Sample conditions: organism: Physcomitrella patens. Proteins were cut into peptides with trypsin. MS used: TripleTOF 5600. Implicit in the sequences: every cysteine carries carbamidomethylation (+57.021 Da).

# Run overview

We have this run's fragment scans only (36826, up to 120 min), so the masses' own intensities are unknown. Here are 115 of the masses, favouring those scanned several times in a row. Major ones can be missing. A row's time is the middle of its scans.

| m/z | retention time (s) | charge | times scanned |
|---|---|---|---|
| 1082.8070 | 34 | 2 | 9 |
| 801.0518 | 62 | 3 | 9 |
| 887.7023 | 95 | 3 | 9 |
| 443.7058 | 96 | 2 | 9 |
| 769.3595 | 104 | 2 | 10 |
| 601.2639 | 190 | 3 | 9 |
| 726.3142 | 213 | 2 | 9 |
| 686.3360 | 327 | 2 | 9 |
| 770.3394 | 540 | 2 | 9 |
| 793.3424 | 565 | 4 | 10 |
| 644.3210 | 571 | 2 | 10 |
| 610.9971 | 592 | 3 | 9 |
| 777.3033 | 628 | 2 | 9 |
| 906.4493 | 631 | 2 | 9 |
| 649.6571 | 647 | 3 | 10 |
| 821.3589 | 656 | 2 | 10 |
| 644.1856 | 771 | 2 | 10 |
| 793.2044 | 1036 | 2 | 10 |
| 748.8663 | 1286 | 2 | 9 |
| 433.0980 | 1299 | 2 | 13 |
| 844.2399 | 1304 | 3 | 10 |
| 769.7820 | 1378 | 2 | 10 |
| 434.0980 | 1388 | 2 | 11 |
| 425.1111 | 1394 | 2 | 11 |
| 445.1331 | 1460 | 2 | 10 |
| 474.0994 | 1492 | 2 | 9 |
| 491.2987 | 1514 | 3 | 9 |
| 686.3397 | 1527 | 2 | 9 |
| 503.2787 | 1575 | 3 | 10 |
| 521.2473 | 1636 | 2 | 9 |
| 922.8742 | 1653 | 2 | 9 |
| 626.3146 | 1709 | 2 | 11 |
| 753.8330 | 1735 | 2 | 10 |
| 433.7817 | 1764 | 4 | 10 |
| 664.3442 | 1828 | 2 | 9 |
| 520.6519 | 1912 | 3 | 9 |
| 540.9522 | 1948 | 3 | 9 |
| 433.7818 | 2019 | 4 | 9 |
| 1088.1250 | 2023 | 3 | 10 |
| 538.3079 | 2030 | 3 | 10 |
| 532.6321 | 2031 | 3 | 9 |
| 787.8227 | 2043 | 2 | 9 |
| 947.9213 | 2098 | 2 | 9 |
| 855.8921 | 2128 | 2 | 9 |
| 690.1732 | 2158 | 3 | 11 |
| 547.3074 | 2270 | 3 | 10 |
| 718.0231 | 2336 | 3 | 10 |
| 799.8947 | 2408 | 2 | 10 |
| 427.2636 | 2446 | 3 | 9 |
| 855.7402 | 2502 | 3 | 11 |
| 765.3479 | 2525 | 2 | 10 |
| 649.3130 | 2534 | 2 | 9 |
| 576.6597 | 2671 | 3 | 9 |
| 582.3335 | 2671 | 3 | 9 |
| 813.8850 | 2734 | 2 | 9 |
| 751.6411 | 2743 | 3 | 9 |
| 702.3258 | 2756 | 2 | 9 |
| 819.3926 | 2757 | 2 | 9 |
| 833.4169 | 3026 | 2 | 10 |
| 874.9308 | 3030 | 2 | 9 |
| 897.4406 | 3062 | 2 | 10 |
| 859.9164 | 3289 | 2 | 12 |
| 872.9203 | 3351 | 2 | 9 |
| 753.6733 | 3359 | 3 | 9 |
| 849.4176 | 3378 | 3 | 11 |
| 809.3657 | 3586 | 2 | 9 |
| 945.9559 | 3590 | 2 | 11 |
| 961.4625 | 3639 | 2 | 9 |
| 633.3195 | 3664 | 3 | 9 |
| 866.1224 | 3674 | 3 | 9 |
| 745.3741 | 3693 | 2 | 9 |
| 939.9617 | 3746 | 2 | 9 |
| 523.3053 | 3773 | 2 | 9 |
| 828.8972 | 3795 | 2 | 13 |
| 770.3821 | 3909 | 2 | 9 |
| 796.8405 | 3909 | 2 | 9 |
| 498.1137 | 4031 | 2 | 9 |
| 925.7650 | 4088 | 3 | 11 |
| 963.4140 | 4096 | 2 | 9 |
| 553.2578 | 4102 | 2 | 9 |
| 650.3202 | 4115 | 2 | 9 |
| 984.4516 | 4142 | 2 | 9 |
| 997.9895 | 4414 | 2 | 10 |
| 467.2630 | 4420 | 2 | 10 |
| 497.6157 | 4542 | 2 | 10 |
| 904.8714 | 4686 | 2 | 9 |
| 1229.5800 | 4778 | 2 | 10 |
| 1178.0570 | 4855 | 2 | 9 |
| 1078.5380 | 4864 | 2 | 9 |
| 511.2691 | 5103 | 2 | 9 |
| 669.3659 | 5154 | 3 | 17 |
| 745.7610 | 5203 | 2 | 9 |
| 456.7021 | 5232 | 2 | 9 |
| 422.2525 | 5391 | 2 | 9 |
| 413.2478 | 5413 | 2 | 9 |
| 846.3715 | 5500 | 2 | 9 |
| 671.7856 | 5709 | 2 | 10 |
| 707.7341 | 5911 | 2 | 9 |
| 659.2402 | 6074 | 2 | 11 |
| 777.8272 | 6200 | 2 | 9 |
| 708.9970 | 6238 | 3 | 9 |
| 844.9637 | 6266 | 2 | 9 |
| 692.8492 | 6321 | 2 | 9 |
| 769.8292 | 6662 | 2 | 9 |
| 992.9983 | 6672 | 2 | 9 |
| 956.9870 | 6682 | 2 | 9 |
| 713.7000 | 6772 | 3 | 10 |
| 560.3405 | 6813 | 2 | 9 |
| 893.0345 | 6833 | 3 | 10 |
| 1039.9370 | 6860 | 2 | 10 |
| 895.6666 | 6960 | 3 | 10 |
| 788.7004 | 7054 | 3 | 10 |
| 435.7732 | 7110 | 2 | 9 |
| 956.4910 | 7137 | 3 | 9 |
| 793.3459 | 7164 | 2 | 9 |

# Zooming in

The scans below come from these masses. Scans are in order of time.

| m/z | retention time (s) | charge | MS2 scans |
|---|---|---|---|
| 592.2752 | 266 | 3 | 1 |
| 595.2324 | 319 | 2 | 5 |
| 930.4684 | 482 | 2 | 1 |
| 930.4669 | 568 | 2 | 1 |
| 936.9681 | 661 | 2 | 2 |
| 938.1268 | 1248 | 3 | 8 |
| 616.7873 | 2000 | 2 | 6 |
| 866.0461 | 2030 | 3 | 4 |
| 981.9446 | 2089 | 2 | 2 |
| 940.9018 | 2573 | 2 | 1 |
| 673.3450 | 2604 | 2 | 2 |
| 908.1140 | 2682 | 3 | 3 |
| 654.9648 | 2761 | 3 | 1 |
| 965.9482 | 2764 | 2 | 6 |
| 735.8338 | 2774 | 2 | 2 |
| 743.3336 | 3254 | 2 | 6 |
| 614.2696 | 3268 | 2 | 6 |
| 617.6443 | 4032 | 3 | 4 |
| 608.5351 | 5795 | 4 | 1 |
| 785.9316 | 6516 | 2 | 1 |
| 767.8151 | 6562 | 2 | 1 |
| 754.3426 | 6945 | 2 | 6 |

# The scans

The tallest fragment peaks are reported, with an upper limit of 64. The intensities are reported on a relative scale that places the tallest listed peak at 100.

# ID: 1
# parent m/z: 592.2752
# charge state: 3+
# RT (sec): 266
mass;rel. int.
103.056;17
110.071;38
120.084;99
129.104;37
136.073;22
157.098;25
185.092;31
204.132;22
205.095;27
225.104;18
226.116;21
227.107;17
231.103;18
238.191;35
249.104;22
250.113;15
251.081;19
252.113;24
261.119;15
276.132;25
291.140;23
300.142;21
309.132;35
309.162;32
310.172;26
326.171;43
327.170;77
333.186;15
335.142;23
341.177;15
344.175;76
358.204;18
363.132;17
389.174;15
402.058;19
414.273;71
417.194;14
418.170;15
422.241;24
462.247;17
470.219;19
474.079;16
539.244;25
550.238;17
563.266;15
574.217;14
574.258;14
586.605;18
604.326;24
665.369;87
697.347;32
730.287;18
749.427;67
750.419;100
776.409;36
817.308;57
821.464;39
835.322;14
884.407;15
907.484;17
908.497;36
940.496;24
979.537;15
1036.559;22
Best hit: SPVGES[Phospho]PTFQGGHPLGK [fairly high, 90%]
Identified fragments:
immonium H	110.071
a2	157.098
b2	185.092
y2	204.132
y7^2	333.186
b4	341.177
y4	414.273
y9-17^2	462.247
b5	470.219
b6-98	539.244
y16^3	563.266
p-17^3	586.605
y12-98^2	604.326
y7	665.369
y14-98^2	697.347
y8-17	776.409
b8-18	817.308
b8	835.322
b9-98	884.407
y9	940.496

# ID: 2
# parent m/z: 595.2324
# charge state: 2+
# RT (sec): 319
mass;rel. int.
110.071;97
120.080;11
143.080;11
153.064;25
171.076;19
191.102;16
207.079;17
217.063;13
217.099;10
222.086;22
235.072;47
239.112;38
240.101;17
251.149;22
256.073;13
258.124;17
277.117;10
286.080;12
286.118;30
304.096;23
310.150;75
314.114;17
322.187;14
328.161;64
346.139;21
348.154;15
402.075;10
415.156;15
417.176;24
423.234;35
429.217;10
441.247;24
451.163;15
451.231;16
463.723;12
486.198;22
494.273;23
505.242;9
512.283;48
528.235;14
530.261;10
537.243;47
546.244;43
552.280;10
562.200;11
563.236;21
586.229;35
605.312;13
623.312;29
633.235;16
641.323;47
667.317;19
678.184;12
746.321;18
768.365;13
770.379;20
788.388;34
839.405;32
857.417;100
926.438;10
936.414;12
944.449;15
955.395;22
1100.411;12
Best hit: M[Oxidation]SS[Phospho]FEALHTA [high, 99%]
Identified fragments:
immonium H	110.071
immonium F	120.080
b2-64	171.076
y2	191.102
a2	207.079
b2-18	217.063
b2	235.072
internal HT	239.112
internal LH	251.149
internal FE	277.117
b3-98	304.096
y3-18	310.150
internal ALH	322.187
y3	328.161
internal FEA	348.154
b3	402.075
y4-18	423.234
y8-98^2	429.217
y4	441.247
b4-98	451.163
internal EALH	451.231
y5-18	494.273
y5	512.283
p-98^2	546.244
p-64^2	563.236
p-18^2	586.229
y6-18	623.312
y6	641.323
b5	678.184
y7-18	770.379
y7	788.388
y8-98	857.417
y9-98	944.449
y8	955.395
b9	1100.411

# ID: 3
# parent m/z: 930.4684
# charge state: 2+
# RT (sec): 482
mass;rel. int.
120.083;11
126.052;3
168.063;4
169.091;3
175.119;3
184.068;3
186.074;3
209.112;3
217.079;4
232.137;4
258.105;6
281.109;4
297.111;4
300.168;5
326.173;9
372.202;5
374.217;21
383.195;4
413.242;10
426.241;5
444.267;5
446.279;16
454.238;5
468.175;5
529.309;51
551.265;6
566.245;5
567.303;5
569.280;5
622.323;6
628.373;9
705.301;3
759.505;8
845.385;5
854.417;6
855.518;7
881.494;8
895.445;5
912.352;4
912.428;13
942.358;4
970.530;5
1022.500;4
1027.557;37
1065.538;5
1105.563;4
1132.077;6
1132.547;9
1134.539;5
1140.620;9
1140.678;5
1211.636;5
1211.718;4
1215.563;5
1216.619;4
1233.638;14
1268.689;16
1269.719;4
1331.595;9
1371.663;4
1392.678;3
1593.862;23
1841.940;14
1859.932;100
Best hit: S[Phospho]VPDLGAIGDNIVPSLGR [high, 99%]
Identified fragments:
y1	175.119
y2	232.137
internal PDL	326.173
internal PDLG	383.195
y5	529.309
b7-98	622.323
y6	628.373
y8	855.518
p-98^2	881.494
y9	970.530
y10	1027.557
y11	1140.620
b13-98	1233.638
y13	1268.689
y16	1593.862
p	1859.932

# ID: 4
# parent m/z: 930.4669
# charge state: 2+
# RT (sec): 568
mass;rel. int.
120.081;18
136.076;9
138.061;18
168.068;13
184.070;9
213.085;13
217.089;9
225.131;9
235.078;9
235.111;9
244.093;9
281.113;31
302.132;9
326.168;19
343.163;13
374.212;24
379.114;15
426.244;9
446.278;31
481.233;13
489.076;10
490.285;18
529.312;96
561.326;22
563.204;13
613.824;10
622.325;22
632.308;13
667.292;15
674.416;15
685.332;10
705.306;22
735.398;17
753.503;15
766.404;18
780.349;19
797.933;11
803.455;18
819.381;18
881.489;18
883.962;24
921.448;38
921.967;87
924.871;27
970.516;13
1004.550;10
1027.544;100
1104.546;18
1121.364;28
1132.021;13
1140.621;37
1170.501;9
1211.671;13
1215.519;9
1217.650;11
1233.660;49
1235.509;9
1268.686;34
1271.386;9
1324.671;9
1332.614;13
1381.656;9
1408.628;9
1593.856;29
The same precursor as scan 3. Recurring here: scan 3's y5, y9, y10, y11, y13 and y16.
Best hit: S[Phospho]VPDLGAIGDNIVPSLGR [fairly high, 90%]
Identified fragments:
internal PD	213.085
internal PDL	326.168
y5	529.312
b7-98	622.325
b8-98	735.398
p-98^2	881.489
p-18^2	921.448
p-17^2	921.967
y9	970.516
y10	1027.544
y11	1140.621
y12	1211.671
b12-17	1215.519
b13-98	1233.660
y13	1268.686
y16	1593.856

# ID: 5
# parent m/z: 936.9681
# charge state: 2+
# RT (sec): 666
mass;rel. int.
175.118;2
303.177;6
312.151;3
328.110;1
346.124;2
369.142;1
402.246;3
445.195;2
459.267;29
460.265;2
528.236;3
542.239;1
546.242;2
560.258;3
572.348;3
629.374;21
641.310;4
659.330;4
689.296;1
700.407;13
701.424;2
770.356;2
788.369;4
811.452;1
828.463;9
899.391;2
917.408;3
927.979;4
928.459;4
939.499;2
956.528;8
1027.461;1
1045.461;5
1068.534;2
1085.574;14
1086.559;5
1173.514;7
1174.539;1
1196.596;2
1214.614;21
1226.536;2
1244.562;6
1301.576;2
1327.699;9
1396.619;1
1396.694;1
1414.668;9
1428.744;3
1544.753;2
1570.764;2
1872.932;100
Best hit: VTEDTLEEQQAGIGVQR [high, 99%]
Identified fragments:
y1	175.118
y2	303.177
b3-18	312.151
internal TED	346.124
y3	402.246
b4	445.195
y4	459.267
b5-18	528.236
b5	546.242
y5	572.348
y6	629.374
b6-18	641.310
b6	659.330
y7	700.407
b7-18	770.356
b7	788.369
y8-17	811.452
y8	828.463
b8-18	899.391
b8	917.408
p-18^2	927.979
p-17^2	928.459
y9-17	939.499
y9	956.528
b9-18	1027.461
b9	1045.461
y10-17	1068.534
y10	1085.574
b10	1173.514
y11-18	1196.596
y11	1214.614
b11-18	1226.536
b11	1244.562
b12	1301.576
y12	1327.699
b13	1414.668
y13	1428.744
b15	1570.764
p	1872.932

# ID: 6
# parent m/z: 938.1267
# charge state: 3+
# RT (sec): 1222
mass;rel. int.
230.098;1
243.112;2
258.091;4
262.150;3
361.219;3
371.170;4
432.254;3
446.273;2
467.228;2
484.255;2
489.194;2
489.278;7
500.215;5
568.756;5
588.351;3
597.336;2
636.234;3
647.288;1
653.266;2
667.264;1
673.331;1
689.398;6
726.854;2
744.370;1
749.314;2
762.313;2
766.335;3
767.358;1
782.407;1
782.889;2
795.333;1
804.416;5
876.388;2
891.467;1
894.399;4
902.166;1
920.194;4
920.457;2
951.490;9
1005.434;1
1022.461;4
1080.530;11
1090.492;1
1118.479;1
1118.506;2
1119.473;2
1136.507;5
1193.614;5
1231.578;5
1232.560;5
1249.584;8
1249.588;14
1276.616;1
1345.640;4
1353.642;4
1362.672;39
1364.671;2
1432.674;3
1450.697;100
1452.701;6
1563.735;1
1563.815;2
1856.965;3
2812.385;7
Best hit: QVDYM[Oxidation]IQQNLIPCIEFDTVGAVSR [high, 99%]
Identified fragments:
internal PC	258.091
y2	262.150
y3	361.219
internal QQN	371.170
y4	432.254
internal LIPC	484.255
b4-17	489.194
y5	489.278
internal PCIE	500.215
y6	588.351
b5-17	636.234
internal PCIEF	647.288
b5	653.266
y7	689.398
b6-17	749.314
internal PCIEFD	762.313
b6	766.335
y14^2	782.407
y8	804.416
b7-18	876.388
b7	894.399
y9	951.490
b8-17	1005.434
b8	1022.461
y10	1080.530
b9-18	1118.506
b9-17	1119.473
b9	1136.507
y11	1193.614
b10-18	1231.578
b10-17	1232.560
b10	1249.588
b11-17	1345.640
y12	1353.642
b11	1362.672
y13-18	1432.674
y13	1450.697

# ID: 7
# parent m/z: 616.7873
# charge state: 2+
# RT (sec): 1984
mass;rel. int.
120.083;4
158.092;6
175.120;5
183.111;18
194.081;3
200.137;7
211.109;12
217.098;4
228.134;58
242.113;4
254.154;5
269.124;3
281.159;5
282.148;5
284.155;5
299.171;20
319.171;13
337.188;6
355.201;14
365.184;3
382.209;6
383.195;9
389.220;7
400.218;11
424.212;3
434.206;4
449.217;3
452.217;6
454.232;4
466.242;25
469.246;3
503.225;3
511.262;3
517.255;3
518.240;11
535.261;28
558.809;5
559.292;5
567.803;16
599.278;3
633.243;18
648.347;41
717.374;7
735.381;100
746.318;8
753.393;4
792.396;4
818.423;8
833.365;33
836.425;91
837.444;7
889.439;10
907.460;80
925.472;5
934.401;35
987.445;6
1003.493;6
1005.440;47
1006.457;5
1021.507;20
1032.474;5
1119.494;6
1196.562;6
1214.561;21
Best hit: LNATSLS[Phospho]FGSR [high, 99%]
Identified fragments:
immonium F	120.083
y1-17	158.092
y1	175.120
a2	200.137
b2-17	211.109
b2	228.134
b3-18	281.159
b3-17	282.148
b3	299.171
y3	319.171
b4-18	382.209
b4-17	383.195
b4	400.218
y4-17	449.217
y9-98^2	454.232
y4	466.242
b5-18	469.246
y9^2	503.225
y10-98^2	511.262
y5-98	535.261
p-98^2	567.803
y5	633.243
y6-98	648.347
y7-98	735.381
y6	746.318
y7	833.365
y8-98	836.425
y9-98	907.460
y8	934.401
y9-18	987.445
y9	1005.440
y10-98	1021.507
y10	1119.494

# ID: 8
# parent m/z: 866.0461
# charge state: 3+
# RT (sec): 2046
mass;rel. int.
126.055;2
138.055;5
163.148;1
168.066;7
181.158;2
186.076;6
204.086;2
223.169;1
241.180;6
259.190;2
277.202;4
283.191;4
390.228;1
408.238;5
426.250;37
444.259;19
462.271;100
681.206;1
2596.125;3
Best hit: RVDNGETISDTEGEFEHSAPT[Phospho]PK [very low, 30%] / RVDNGETISDTEGEFEHS[Phospho]APTPK [very low, 15%] / RVDNGETIS[Phospho]DTEGEFEHSAPTPK [very low, 10%] / another sequence or form [low, 45%]
Positional isomers that this scan does not fully resolve.
Identified fragments for the first candidate:
y3-18^2	204.086
p	2596.125

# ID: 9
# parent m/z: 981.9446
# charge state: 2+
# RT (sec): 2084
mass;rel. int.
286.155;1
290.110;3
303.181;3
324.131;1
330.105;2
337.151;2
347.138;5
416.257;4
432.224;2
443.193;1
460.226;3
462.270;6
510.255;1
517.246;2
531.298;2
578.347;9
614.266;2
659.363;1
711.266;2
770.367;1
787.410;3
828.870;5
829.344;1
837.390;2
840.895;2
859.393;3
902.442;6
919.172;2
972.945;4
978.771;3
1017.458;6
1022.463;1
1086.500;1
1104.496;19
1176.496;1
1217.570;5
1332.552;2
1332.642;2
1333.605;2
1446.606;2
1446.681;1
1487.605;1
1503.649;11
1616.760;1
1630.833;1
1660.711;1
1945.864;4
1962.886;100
Best hit: W[Dioxidation]AGLGNDISDDQQDIQR [fairly high, 90%]
Identified fragments:
y2-17	286.155
b2	290.110
y2	303.181
b3	347.138
y3	416.257
a4	432.224
b4	460.226
b5	517.246
y4	531.298
b6-17	614.266
y6-17	770.367
y6	787.410
y15-17^2	828.870
y15^2	837.390
b8	859.393
y7	902.442
p-18^2	972.945
y8	1017.458
y9-18	1086.500
y9	1104.496
b11	1176.496
y10	1217.570
y13	1503.649
y14	1616.760
b15	1660.711
p	1962.886

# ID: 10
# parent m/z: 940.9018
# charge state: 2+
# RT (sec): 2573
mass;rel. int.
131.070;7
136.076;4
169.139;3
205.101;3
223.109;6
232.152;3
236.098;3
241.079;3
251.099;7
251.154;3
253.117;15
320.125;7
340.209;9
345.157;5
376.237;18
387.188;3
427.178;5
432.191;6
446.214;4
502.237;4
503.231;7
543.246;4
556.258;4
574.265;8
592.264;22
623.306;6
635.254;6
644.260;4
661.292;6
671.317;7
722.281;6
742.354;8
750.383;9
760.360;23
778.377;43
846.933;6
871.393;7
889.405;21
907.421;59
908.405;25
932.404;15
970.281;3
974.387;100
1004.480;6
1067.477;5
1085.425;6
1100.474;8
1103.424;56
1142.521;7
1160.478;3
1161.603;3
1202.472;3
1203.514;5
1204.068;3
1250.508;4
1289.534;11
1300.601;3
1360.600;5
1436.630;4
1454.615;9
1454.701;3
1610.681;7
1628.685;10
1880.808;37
Best hit: FGASSAASVEPSS[Phospho]PVSSYA [medium, 75%] / FGASSAASVEPS[Phospho]SPVSSYA [very low, 15%]
Positional isomers that this scan does not fully resolve.
Identified fragments for the first candidate:
immonium Y	136.076
b2	205.101
y2	253.117
b4-18	345.157
internal ASVE	387.188
y4	427.178
b5-18	432.191
b6-18	503.231
b7-18	574.265
b7	592.264
y6	623.306
b8-18	661.292
a9	750.383
b9-18	760.360
b9	778.377
b10-18	889.405
b10	907.421
p-17^2	932.404
y9	974.387
b11	1004.480
y10-18	1085.425
y10	1103.424
y12	1289.534
b15-18	1436.630
b15	1454.615
b17-18	1610.681
b17	1628.685
p	1880.808

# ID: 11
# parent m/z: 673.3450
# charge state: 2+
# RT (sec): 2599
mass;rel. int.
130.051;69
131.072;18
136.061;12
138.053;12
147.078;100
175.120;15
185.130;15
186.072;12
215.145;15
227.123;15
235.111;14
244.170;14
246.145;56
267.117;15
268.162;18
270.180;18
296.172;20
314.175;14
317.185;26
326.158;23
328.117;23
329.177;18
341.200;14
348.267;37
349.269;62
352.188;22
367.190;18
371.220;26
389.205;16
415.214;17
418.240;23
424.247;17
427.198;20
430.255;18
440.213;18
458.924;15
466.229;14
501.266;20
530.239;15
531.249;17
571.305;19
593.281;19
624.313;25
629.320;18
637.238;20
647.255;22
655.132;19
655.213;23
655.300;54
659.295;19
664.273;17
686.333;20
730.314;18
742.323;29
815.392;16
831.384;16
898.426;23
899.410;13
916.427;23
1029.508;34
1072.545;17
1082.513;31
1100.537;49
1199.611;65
Best hit: GVITAEDTELAVQ [high, 99%]
Identified fragments:
y1-17	130.051
y1	147.078
y2	246.145
b3	270.180
y3	317.185
b5-18	424.247
b6	571.305
b7	686.333
b9-18	898.426
b9	916.427
b10	1029.508
a11	1072.545
b11	1100.537
b12	1199.611

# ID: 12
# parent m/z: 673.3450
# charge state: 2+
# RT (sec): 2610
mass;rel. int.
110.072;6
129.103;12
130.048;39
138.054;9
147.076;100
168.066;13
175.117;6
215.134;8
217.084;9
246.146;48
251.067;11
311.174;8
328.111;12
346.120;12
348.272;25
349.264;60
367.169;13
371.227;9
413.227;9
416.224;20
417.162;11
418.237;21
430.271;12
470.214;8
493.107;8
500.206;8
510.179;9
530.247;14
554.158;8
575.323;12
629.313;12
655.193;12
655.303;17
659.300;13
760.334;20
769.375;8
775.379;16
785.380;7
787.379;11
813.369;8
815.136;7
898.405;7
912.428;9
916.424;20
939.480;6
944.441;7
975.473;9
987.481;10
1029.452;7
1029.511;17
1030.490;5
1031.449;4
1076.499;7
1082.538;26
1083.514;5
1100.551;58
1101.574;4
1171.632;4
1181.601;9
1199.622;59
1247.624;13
The same precursor as scan 11 and at about the same time. The peaks in common include that scan's b9, b10, b11, b12, y1 and y2.
Best hit: GVITAEDTELAVQ [high, 99%]
Identified fragments:
a2	129.103
y1-17	130.048
y1	147.076
internal DT	217.084
y2	246.146
b4	371.227
internal TAED	417.162
y4	430.271
b8-18	769.375
y7	775.379
b8	787.379
b9-18	898.405
b9	916.424
y9	975.473
b10	1029.511
y10	1076.499
b11-18	1082.538
b11	1100.551
b12-18	1181.601
b12	1199.622

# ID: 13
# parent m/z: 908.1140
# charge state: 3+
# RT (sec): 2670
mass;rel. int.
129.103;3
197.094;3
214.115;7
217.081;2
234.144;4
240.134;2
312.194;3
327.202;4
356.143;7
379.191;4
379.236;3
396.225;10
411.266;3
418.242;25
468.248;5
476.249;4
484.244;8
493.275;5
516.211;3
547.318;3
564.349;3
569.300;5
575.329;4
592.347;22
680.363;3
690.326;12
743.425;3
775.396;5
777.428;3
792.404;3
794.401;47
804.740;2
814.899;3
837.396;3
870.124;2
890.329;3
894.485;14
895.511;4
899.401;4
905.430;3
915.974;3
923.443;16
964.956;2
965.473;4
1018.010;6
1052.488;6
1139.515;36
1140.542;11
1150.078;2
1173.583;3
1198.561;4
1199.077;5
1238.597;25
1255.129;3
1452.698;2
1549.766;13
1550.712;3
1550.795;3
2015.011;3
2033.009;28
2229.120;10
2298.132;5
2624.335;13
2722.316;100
Best hit: VNIS[Phospho]PVPEEKPTLVSEEPQTYASK [high, 99%]
Identified fragments:
y1-18	129.103
b2-17	197.094
b2	214.115
internal SE	217.081
y2	234.144
b3	327.202
internal PEE	356.143
b4-98	396.225
y4	468.248
b5-98	493.275
y5	569.300
b6-98	592.347
internal PVPEEK	680.363
b6	690.326
b14-98^2	743.425
y14^2	775.396
b14^2	792.404
y7	794.401
b8-17	899.401
y8-18	905.430
b17-98^2	915.974
y8	923.443
b17^2	964.956
y9	1052.488
y10	1139.515
y21^2	1198.561
y11	1238.597
y22^2	1255.129
y13	1452.698
y14	1549.766
y18-18	2015.011
y18	2033.009
y20	2229.120
y21-98	2298.132
p	2722.316

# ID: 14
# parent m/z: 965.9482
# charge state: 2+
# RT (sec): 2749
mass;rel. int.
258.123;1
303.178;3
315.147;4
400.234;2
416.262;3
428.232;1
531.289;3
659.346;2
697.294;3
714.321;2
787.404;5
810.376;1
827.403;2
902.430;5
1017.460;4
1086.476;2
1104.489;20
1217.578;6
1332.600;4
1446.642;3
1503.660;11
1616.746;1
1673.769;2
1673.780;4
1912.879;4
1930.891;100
Relative to scan 9, the neutral mass is about 31.99 Da lighter. Recurring here: scan 9's y4, y6, y7, y8, y9, y10, y13 and y14. Moved by the same mass: scan 9's b2 to 258.123, b3 to 315.147, b4 to 428.232, b8 to 827.403.
Best hit: WAGLGNDISDDQQDIQR [high, 99%]
Identified fragments:
b2	258.123
y2	303.178
b3	315.147
a4	400.234
y3	416.262
b4	428.232
y4	531.289
y5	659.346
b7-17	697.294
b7	714.321
y6	787.404
b8-17	810.376
b8	827.403
y7	902.430
y8	1017.460
y9-18	1086.476
y9	1104.489
y10	1217.578
y11	1332.600
y12	1446.642
y13	1503.660
y14	1616.746
y15	1673.769
p	1930.891

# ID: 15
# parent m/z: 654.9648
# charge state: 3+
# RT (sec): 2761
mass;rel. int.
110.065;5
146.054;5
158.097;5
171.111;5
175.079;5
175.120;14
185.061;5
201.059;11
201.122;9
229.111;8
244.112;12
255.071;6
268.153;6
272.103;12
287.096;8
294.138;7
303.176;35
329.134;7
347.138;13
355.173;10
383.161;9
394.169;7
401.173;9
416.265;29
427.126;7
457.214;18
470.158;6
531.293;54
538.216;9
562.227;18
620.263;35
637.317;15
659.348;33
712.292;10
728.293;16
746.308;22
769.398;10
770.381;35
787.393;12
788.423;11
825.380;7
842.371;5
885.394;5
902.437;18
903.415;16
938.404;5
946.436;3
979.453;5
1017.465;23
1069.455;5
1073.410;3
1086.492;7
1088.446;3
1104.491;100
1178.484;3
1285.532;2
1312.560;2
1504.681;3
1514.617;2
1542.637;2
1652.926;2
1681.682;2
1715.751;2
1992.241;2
The same neutral mass as scan 9, in a different charge state, but 11 min later. Shared peaks include scan 9's b3, y2, y3, y4, y6, y7, y8 and y9.
Best hit: W[Dioxidation]AGLGNDISDDQQDIQR [fairly high, 85%] / another sequence or form [very low, 15%]
Identified fragments:
y1	175.120
internal IS	201.122
b2-18	272.103
y2	303.176
b3	347.138
y3	416.265
y4	531.293
y5	659.348
b7-18	728.293
b7	746.308
y6-18	769.398
y6-17	770.381
y6	787.393
b8-17	842.371
y7-17	885.394
y7	902.437
b9	946.436
y8	1017.465
y9-18	1086.492
y9	1104.491

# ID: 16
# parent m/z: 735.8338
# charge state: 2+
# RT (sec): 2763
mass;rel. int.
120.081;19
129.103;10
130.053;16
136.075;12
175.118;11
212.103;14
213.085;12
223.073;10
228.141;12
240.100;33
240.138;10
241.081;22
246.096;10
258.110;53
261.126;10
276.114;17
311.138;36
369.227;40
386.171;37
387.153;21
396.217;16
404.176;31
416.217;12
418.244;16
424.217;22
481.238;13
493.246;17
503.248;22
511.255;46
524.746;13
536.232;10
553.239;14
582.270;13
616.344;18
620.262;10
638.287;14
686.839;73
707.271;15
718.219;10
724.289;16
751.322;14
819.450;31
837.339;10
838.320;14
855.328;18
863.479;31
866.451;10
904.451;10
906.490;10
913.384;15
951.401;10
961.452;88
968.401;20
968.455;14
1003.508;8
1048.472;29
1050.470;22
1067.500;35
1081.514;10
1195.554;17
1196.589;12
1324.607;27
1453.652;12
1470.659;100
Best hit: LM[Oxidation]EYGNMLVQEQ [high, 99%]
Identified fragments:
immonium Y	136.075
y2-18	258.110
b2	261.126
y2	276.114
y3-18	386.171
y3-17	387.153
y3	404.176
y4	503.248
b4	553.239
b6-17	707.271
b6	724.289
b7-18	837.339
b7-17	838.320
b7	855.328
b8-17	951.401
b9-17	1050.470
b9	1067.500
y9	1081.514
b10	1195.554
b11	1324.607
p	1470.659

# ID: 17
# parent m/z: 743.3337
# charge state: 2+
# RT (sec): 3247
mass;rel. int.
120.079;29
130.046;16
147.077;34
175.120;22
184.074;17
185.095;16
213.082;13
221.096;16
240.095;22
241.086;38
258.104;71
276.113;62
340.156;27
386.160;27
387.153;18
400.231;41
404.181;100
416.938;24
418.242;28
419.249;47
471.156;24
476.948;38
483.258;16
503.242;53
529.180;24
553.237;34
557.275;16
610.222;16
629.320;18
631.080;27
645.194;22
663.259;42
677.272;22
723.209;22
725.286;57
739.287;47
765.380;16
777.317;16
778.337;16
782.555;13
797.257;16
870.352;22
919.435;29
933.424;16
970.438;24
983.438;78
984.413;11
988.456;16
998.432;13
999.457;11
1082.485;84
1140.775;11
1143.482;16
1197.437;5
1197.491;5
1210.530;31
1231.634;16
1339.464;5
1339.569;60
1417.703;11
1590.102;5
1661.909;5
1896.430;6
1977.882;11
Best hit: LM[Oxidation]EYGEMLVQEQ [high, 99%]
Identified fragments:
y1	147.077
y2-18	258.104
y2	276.113
y3-18	386.160
y3-17	387.153
y3	404.181
y4	503.242
b4	553.237
b6	739.287
b7	870.352
y8	933.424
b8	983.438
b9	1082.485
b10	1210.530
b11	1339.569

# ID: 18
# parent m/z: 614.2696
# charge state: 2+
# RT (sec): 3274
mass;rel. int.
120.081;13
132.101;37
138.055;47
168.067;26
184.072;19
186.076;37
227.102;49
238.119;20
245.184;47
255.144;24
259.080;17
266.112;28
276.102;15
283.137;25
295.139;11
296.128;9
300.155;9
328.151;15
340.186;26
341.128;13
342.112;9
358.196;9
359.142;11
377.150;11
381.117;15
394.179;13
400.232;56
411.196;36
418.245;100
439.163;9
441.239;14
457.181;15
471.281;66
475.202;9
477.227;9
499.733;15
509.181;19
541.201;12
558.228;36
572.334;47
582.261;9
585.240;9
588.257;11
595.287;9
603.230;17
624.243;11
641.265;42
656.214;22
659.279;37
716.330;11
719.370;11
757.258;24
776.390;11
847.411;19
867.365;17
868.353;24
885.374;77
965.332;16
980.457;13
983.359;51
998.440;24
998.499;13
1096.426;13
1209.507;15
Best hit: S[Phospho]NVQM[Oxidation]TPELL [high, 99%]
Identified fragments:
y1	132.101
b2-98	184.072
internal PE	227.102
y2	245.184
internal QM[Oxidation]	276.102
b3-98	283.137
internal TPE	328.151
internal PEL	340.186
internal QM[Oxidation]T	377.150
b3	381.117
b4-98	411.196
y4	471.281
b4	509.181
b5-98	558.228
y5	572.334
b5	656.214
b6-98	659.279
y6	719.370
b6	757.258
y7	847.411
b8-98	885.374
b8-18	965.332
b8	983.359
b9	1096.426

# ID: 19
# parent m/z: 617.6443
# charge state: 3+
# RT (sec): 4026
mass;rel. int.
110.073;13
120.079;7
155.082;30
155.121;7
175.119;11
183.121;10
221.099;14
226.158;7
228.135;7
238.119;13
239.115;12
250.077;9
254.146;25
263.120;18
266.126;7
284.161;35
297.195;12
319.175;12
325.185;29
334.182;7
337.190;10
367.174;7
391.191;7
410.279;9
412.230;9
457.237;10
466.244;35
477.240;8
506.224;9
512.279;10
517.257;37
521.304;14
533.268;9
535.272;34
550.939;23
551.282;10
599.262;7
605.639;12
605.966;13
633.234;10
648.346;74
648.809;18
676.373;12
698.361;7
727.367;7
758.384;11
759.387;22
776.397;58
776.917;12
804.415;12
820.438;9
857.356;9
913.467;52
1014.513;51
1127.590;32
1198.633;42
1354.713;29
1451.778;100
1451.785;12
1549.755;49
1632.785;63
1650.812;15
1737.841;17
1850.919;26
Best hit: LSTPGVALTHQLS[Phospho]FGSR [high, 99%]
Identified fragments:
immonium H	110.073
immonium F	120.079
internal PG	155.082
y1	175.119
internal GVA	228.135
internal TH	239.115
internal HQ	266.126
b3-18	284.161
y3	319.175
internal PGVA	325.185
internal THQ	367.174
y8-98^2	457.237
y4	466.244
y8^2	506.224
y14^3	517.257
y5-98	535.272
y15^3	550.939
y5	633.234
y6-98	648.346
y11^2	648.809
y7-98	776.397
y15-98^2	776.917
y16-98^2	820.438
y7-17	857.356
y8-98	913.467
y9-98	1014.513
y10-98	1127.590
y11-98	1198.633
y13-98	1354.713
y14-98	1451.778
y14	1549.755
y15-18	1632.785
y15	1650.812
y16	1737.841
p	1850.919

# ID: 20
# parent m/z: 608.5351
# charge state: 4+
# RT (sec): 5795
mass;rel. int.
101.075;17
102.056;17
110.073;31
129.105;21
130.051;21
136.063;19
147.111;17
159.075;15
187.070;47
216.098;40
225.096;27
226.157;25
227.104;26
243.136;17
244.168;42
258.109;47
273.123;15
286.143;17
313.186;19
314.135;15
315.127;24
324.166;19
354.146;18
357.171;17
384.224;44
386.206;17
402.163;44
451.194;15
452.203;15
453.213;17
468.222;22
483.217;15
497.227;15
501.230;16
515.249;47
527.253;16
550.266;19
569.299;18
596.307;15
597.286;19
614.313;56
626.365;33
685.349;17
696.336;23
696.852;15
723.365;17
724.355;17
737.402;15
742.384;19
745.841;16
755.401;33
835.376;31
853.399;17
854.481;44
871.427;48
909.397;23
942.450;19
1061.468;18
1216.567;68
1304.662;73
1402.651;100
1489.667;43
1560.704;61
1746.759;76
Best hit: ISQGEVAGEASPESHVENKAS[Phospho]PK [high, 99%]
Identified fragments:
immonium E	102.056
immonium H	110.073
y1	147.111
internal AS	159.075
internal GE	187.070
internal SQ	216.098
y2-18	226.157
internal PE	227.104
y2	244.168
internal AGE	258.109
y3-98	313.186
internal SPE	314.135
internal QGE	315.127
internal SHV	324.166
y4-98	384.224
b4	386.206
internal SQGE	402.163
internal PESH	451.194
y12^3	468.222
y13^3	497.227
b5	515.249
internal PESHV	550.266
b6-18	596.307
b6-17	597.286
b6	614.313
y6-98	626.365
b7	685.349
y13-98^2	696.336
b8-18	724.355
b8	742.384
y7-98	755.401
y7-18	835.376
b9-18	853.399
y8-98	854.481
b9	871.427
y17^2	909.397
b10	942.450
y12-98	1304.662
y12	1402.651
y13	1489.667
y14	1560.704
y16	1746.759

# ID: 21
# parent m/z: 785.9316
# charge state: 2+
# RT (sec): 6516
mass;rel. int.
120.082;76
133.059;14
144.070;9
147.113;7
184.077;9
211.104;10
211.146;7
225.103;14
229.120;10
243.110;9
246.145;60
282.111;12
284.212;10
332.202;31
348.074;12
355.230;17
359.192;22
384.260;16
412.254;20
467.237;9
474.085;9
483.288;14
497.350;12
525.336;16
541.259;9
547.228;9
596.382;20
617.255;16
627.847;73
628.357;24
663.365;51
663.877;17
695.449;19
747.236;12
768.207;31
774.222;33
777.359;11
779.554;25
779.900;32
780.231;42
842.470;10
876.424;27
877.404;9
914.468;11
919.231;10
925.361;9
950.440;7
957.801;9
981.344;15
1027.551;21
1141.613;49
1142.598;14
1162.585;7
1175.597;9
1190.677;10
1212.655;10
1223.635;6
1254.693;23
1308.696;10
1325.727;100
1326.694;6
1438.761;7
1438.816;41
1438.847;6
Best hit: IGLAGLAVM[Oxidation]GQNLALN [high, 99%]
Identified fragments:
y1	133.059
y2-17	229.120
y2	246.145
b4	355.230
a5	384.260
b5	412.254
b6	525.336
b7	596.382
b8	695.449
b9	842.470
y8	876.424
b11	1027.551
b12	1141.613
y11-17	1142.598
b13	1254.693
b14-17	1308.696
b14	1325.727
b15	1438.816

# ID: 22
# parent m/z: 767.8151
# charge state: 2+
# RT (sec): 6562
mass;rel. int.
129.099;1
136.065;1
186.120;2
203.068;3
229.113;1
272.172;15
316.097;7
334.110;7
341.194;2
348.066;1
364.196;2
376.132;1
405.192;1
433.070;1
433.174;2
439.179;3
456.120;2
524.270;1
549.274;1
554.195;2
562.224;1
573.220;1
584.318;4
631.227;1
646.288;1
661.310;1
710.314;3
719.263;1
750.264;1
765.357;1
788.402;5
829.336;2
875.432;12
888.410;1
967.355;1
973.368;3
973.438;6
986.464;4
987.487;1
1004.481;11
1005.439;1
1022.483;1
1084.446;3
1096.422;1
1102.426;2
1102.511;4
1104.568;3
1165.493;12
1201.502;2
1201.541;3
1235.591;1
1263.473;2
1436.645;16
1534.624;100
Best hit: DSMVESGFKDS[Phospho]PR [high, 99%]
Identified fragments:
b2	203.068
y2	272.172
b3-18	316.097
b3	334.110
y3-98	341.194
b4	433.174
y3	439.179
y4	554.195
b5	562.224
y5-98	584.318
y12-98^2	661.310
y12^2	710.314
y7-98	788.402
y8-98	875.432
y8	973.438
y9-98	1004.481
y9-18	1084.446
b11-98	1165.493
y10	1201.541
b11	1263.473

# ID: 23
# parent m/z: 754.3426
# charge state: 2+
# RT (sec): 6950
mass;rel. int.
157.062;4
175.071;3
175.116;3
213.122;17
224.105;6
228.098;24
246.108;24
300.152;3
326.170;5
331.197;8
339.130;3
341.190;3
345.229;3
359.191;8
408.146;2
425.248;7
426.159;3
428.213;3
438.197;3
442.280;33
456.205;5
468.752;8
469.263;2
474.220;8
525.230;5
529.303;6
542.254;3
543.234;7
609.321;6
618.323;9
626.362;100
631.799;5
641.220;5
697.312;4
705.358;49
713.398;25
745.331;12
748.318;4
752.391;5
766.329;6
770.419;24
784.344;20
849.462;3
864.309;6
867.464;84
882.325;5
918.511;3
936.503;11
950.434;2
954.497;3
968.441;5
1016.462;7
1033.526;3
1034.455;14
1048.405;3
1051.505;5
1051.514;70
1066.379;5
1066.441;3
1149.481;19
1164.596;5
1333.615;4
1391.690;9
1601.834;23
Best hit: SSALDS[Phospho]PGSPSPGLR [high, 99%]
Identified fragments:
b2-18	157.062
b2	175.071
y1	175.116
b3-18	228.098
b3	246.108
a4	331.197
y3	345.229
b4	359.191
y4-17	425.248
y4	442.280
b5-18	456.205
y10-98^2	468.752
b5	474.220
y5	529.303
b6-98	543.234
y13-98^2	618.323
y6	626.362
y12^2	631.799
b6	641.220
b8-98	697.312
p-98^2	705.358
y7	713.398
p-18^2	745.331
y8-18	752.391
y8	770.419
b9-98	784.344
y9-18	849.462
b9-18	864.309
y9	867.464
b9	882.325
y10-98	936.503
b11-98	968.441
y10-18	1016.462
y10	1034.455
b11-18	1048.405
y11-98	1051.514
y11	1149.481
y12-98	1164.596
y13	1333.615

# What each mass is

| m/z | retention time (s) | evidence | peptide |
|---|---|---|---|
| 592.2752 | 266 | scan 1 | SPVGES[Phospho]PTFQGGHPLGK |
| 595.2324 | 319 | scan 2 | M[Oxidation]SS[Phospho]FEALHTA |
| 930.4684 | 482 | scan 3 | S[Phospho]VPDLGAIGDNIVPSLGR |
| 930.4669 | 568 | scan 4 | S[Phospho]VPDLGAIGDNIVPSLGR |
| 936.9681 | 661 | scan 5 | VTEDTLEEQQAGIGVQR |
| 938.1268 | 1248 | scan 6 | QVDYM[Oxidation]IQQNLIPCIEFDTVGAVSR |
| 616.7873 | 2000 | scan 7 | LNATSLS[Phospho]FGSR |
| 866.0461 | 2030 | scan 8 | RVDNGETISDTEGEFEHSAPT[Phospho]PK (only a guess) |
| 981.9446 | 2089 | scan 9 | W[Dioxidation]AGLGNDISDDQQDIQR |
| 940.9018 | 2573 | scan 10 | FGASSAASVEPSS[Phospho]PVSSYA (site uncertain) |
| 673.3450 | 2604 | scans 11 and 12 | GVITAEDTELAVQ |
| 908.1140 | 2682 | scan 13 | VNIS[Phospho]PVPEEKPTLVSEEPQTYASK |
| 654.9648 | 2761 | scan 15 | W[Dioxidation]AGLGNDISDDQQDIQR |
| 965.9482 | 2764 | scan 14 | WAGLGNDISDDQQDIQR |
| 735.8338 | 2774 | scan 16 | LM[Oxidation]EYGNMLVQEQ |
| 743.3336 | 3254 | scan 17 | LM[Oxidation]EYGEMLVQEQ |
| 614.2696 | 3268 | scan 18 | S[Phospho]NVQM[Oxidation]TPELL |
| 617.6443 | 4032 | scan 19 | LSTPGVALTHQLS[Phospho]FGSR |
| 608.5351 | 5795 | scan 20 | ISQGEVAGEASPESHVENKAS[Phospho]PK |
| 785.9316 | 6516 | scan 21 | IGLAGLAVM[Oxidation]GQNLALN |
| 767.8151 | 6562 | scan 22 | DSMVESGFKDS[Phospho]PR |
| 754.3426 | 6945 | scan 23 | SSALDS[Phospho]PGSPSPGLR |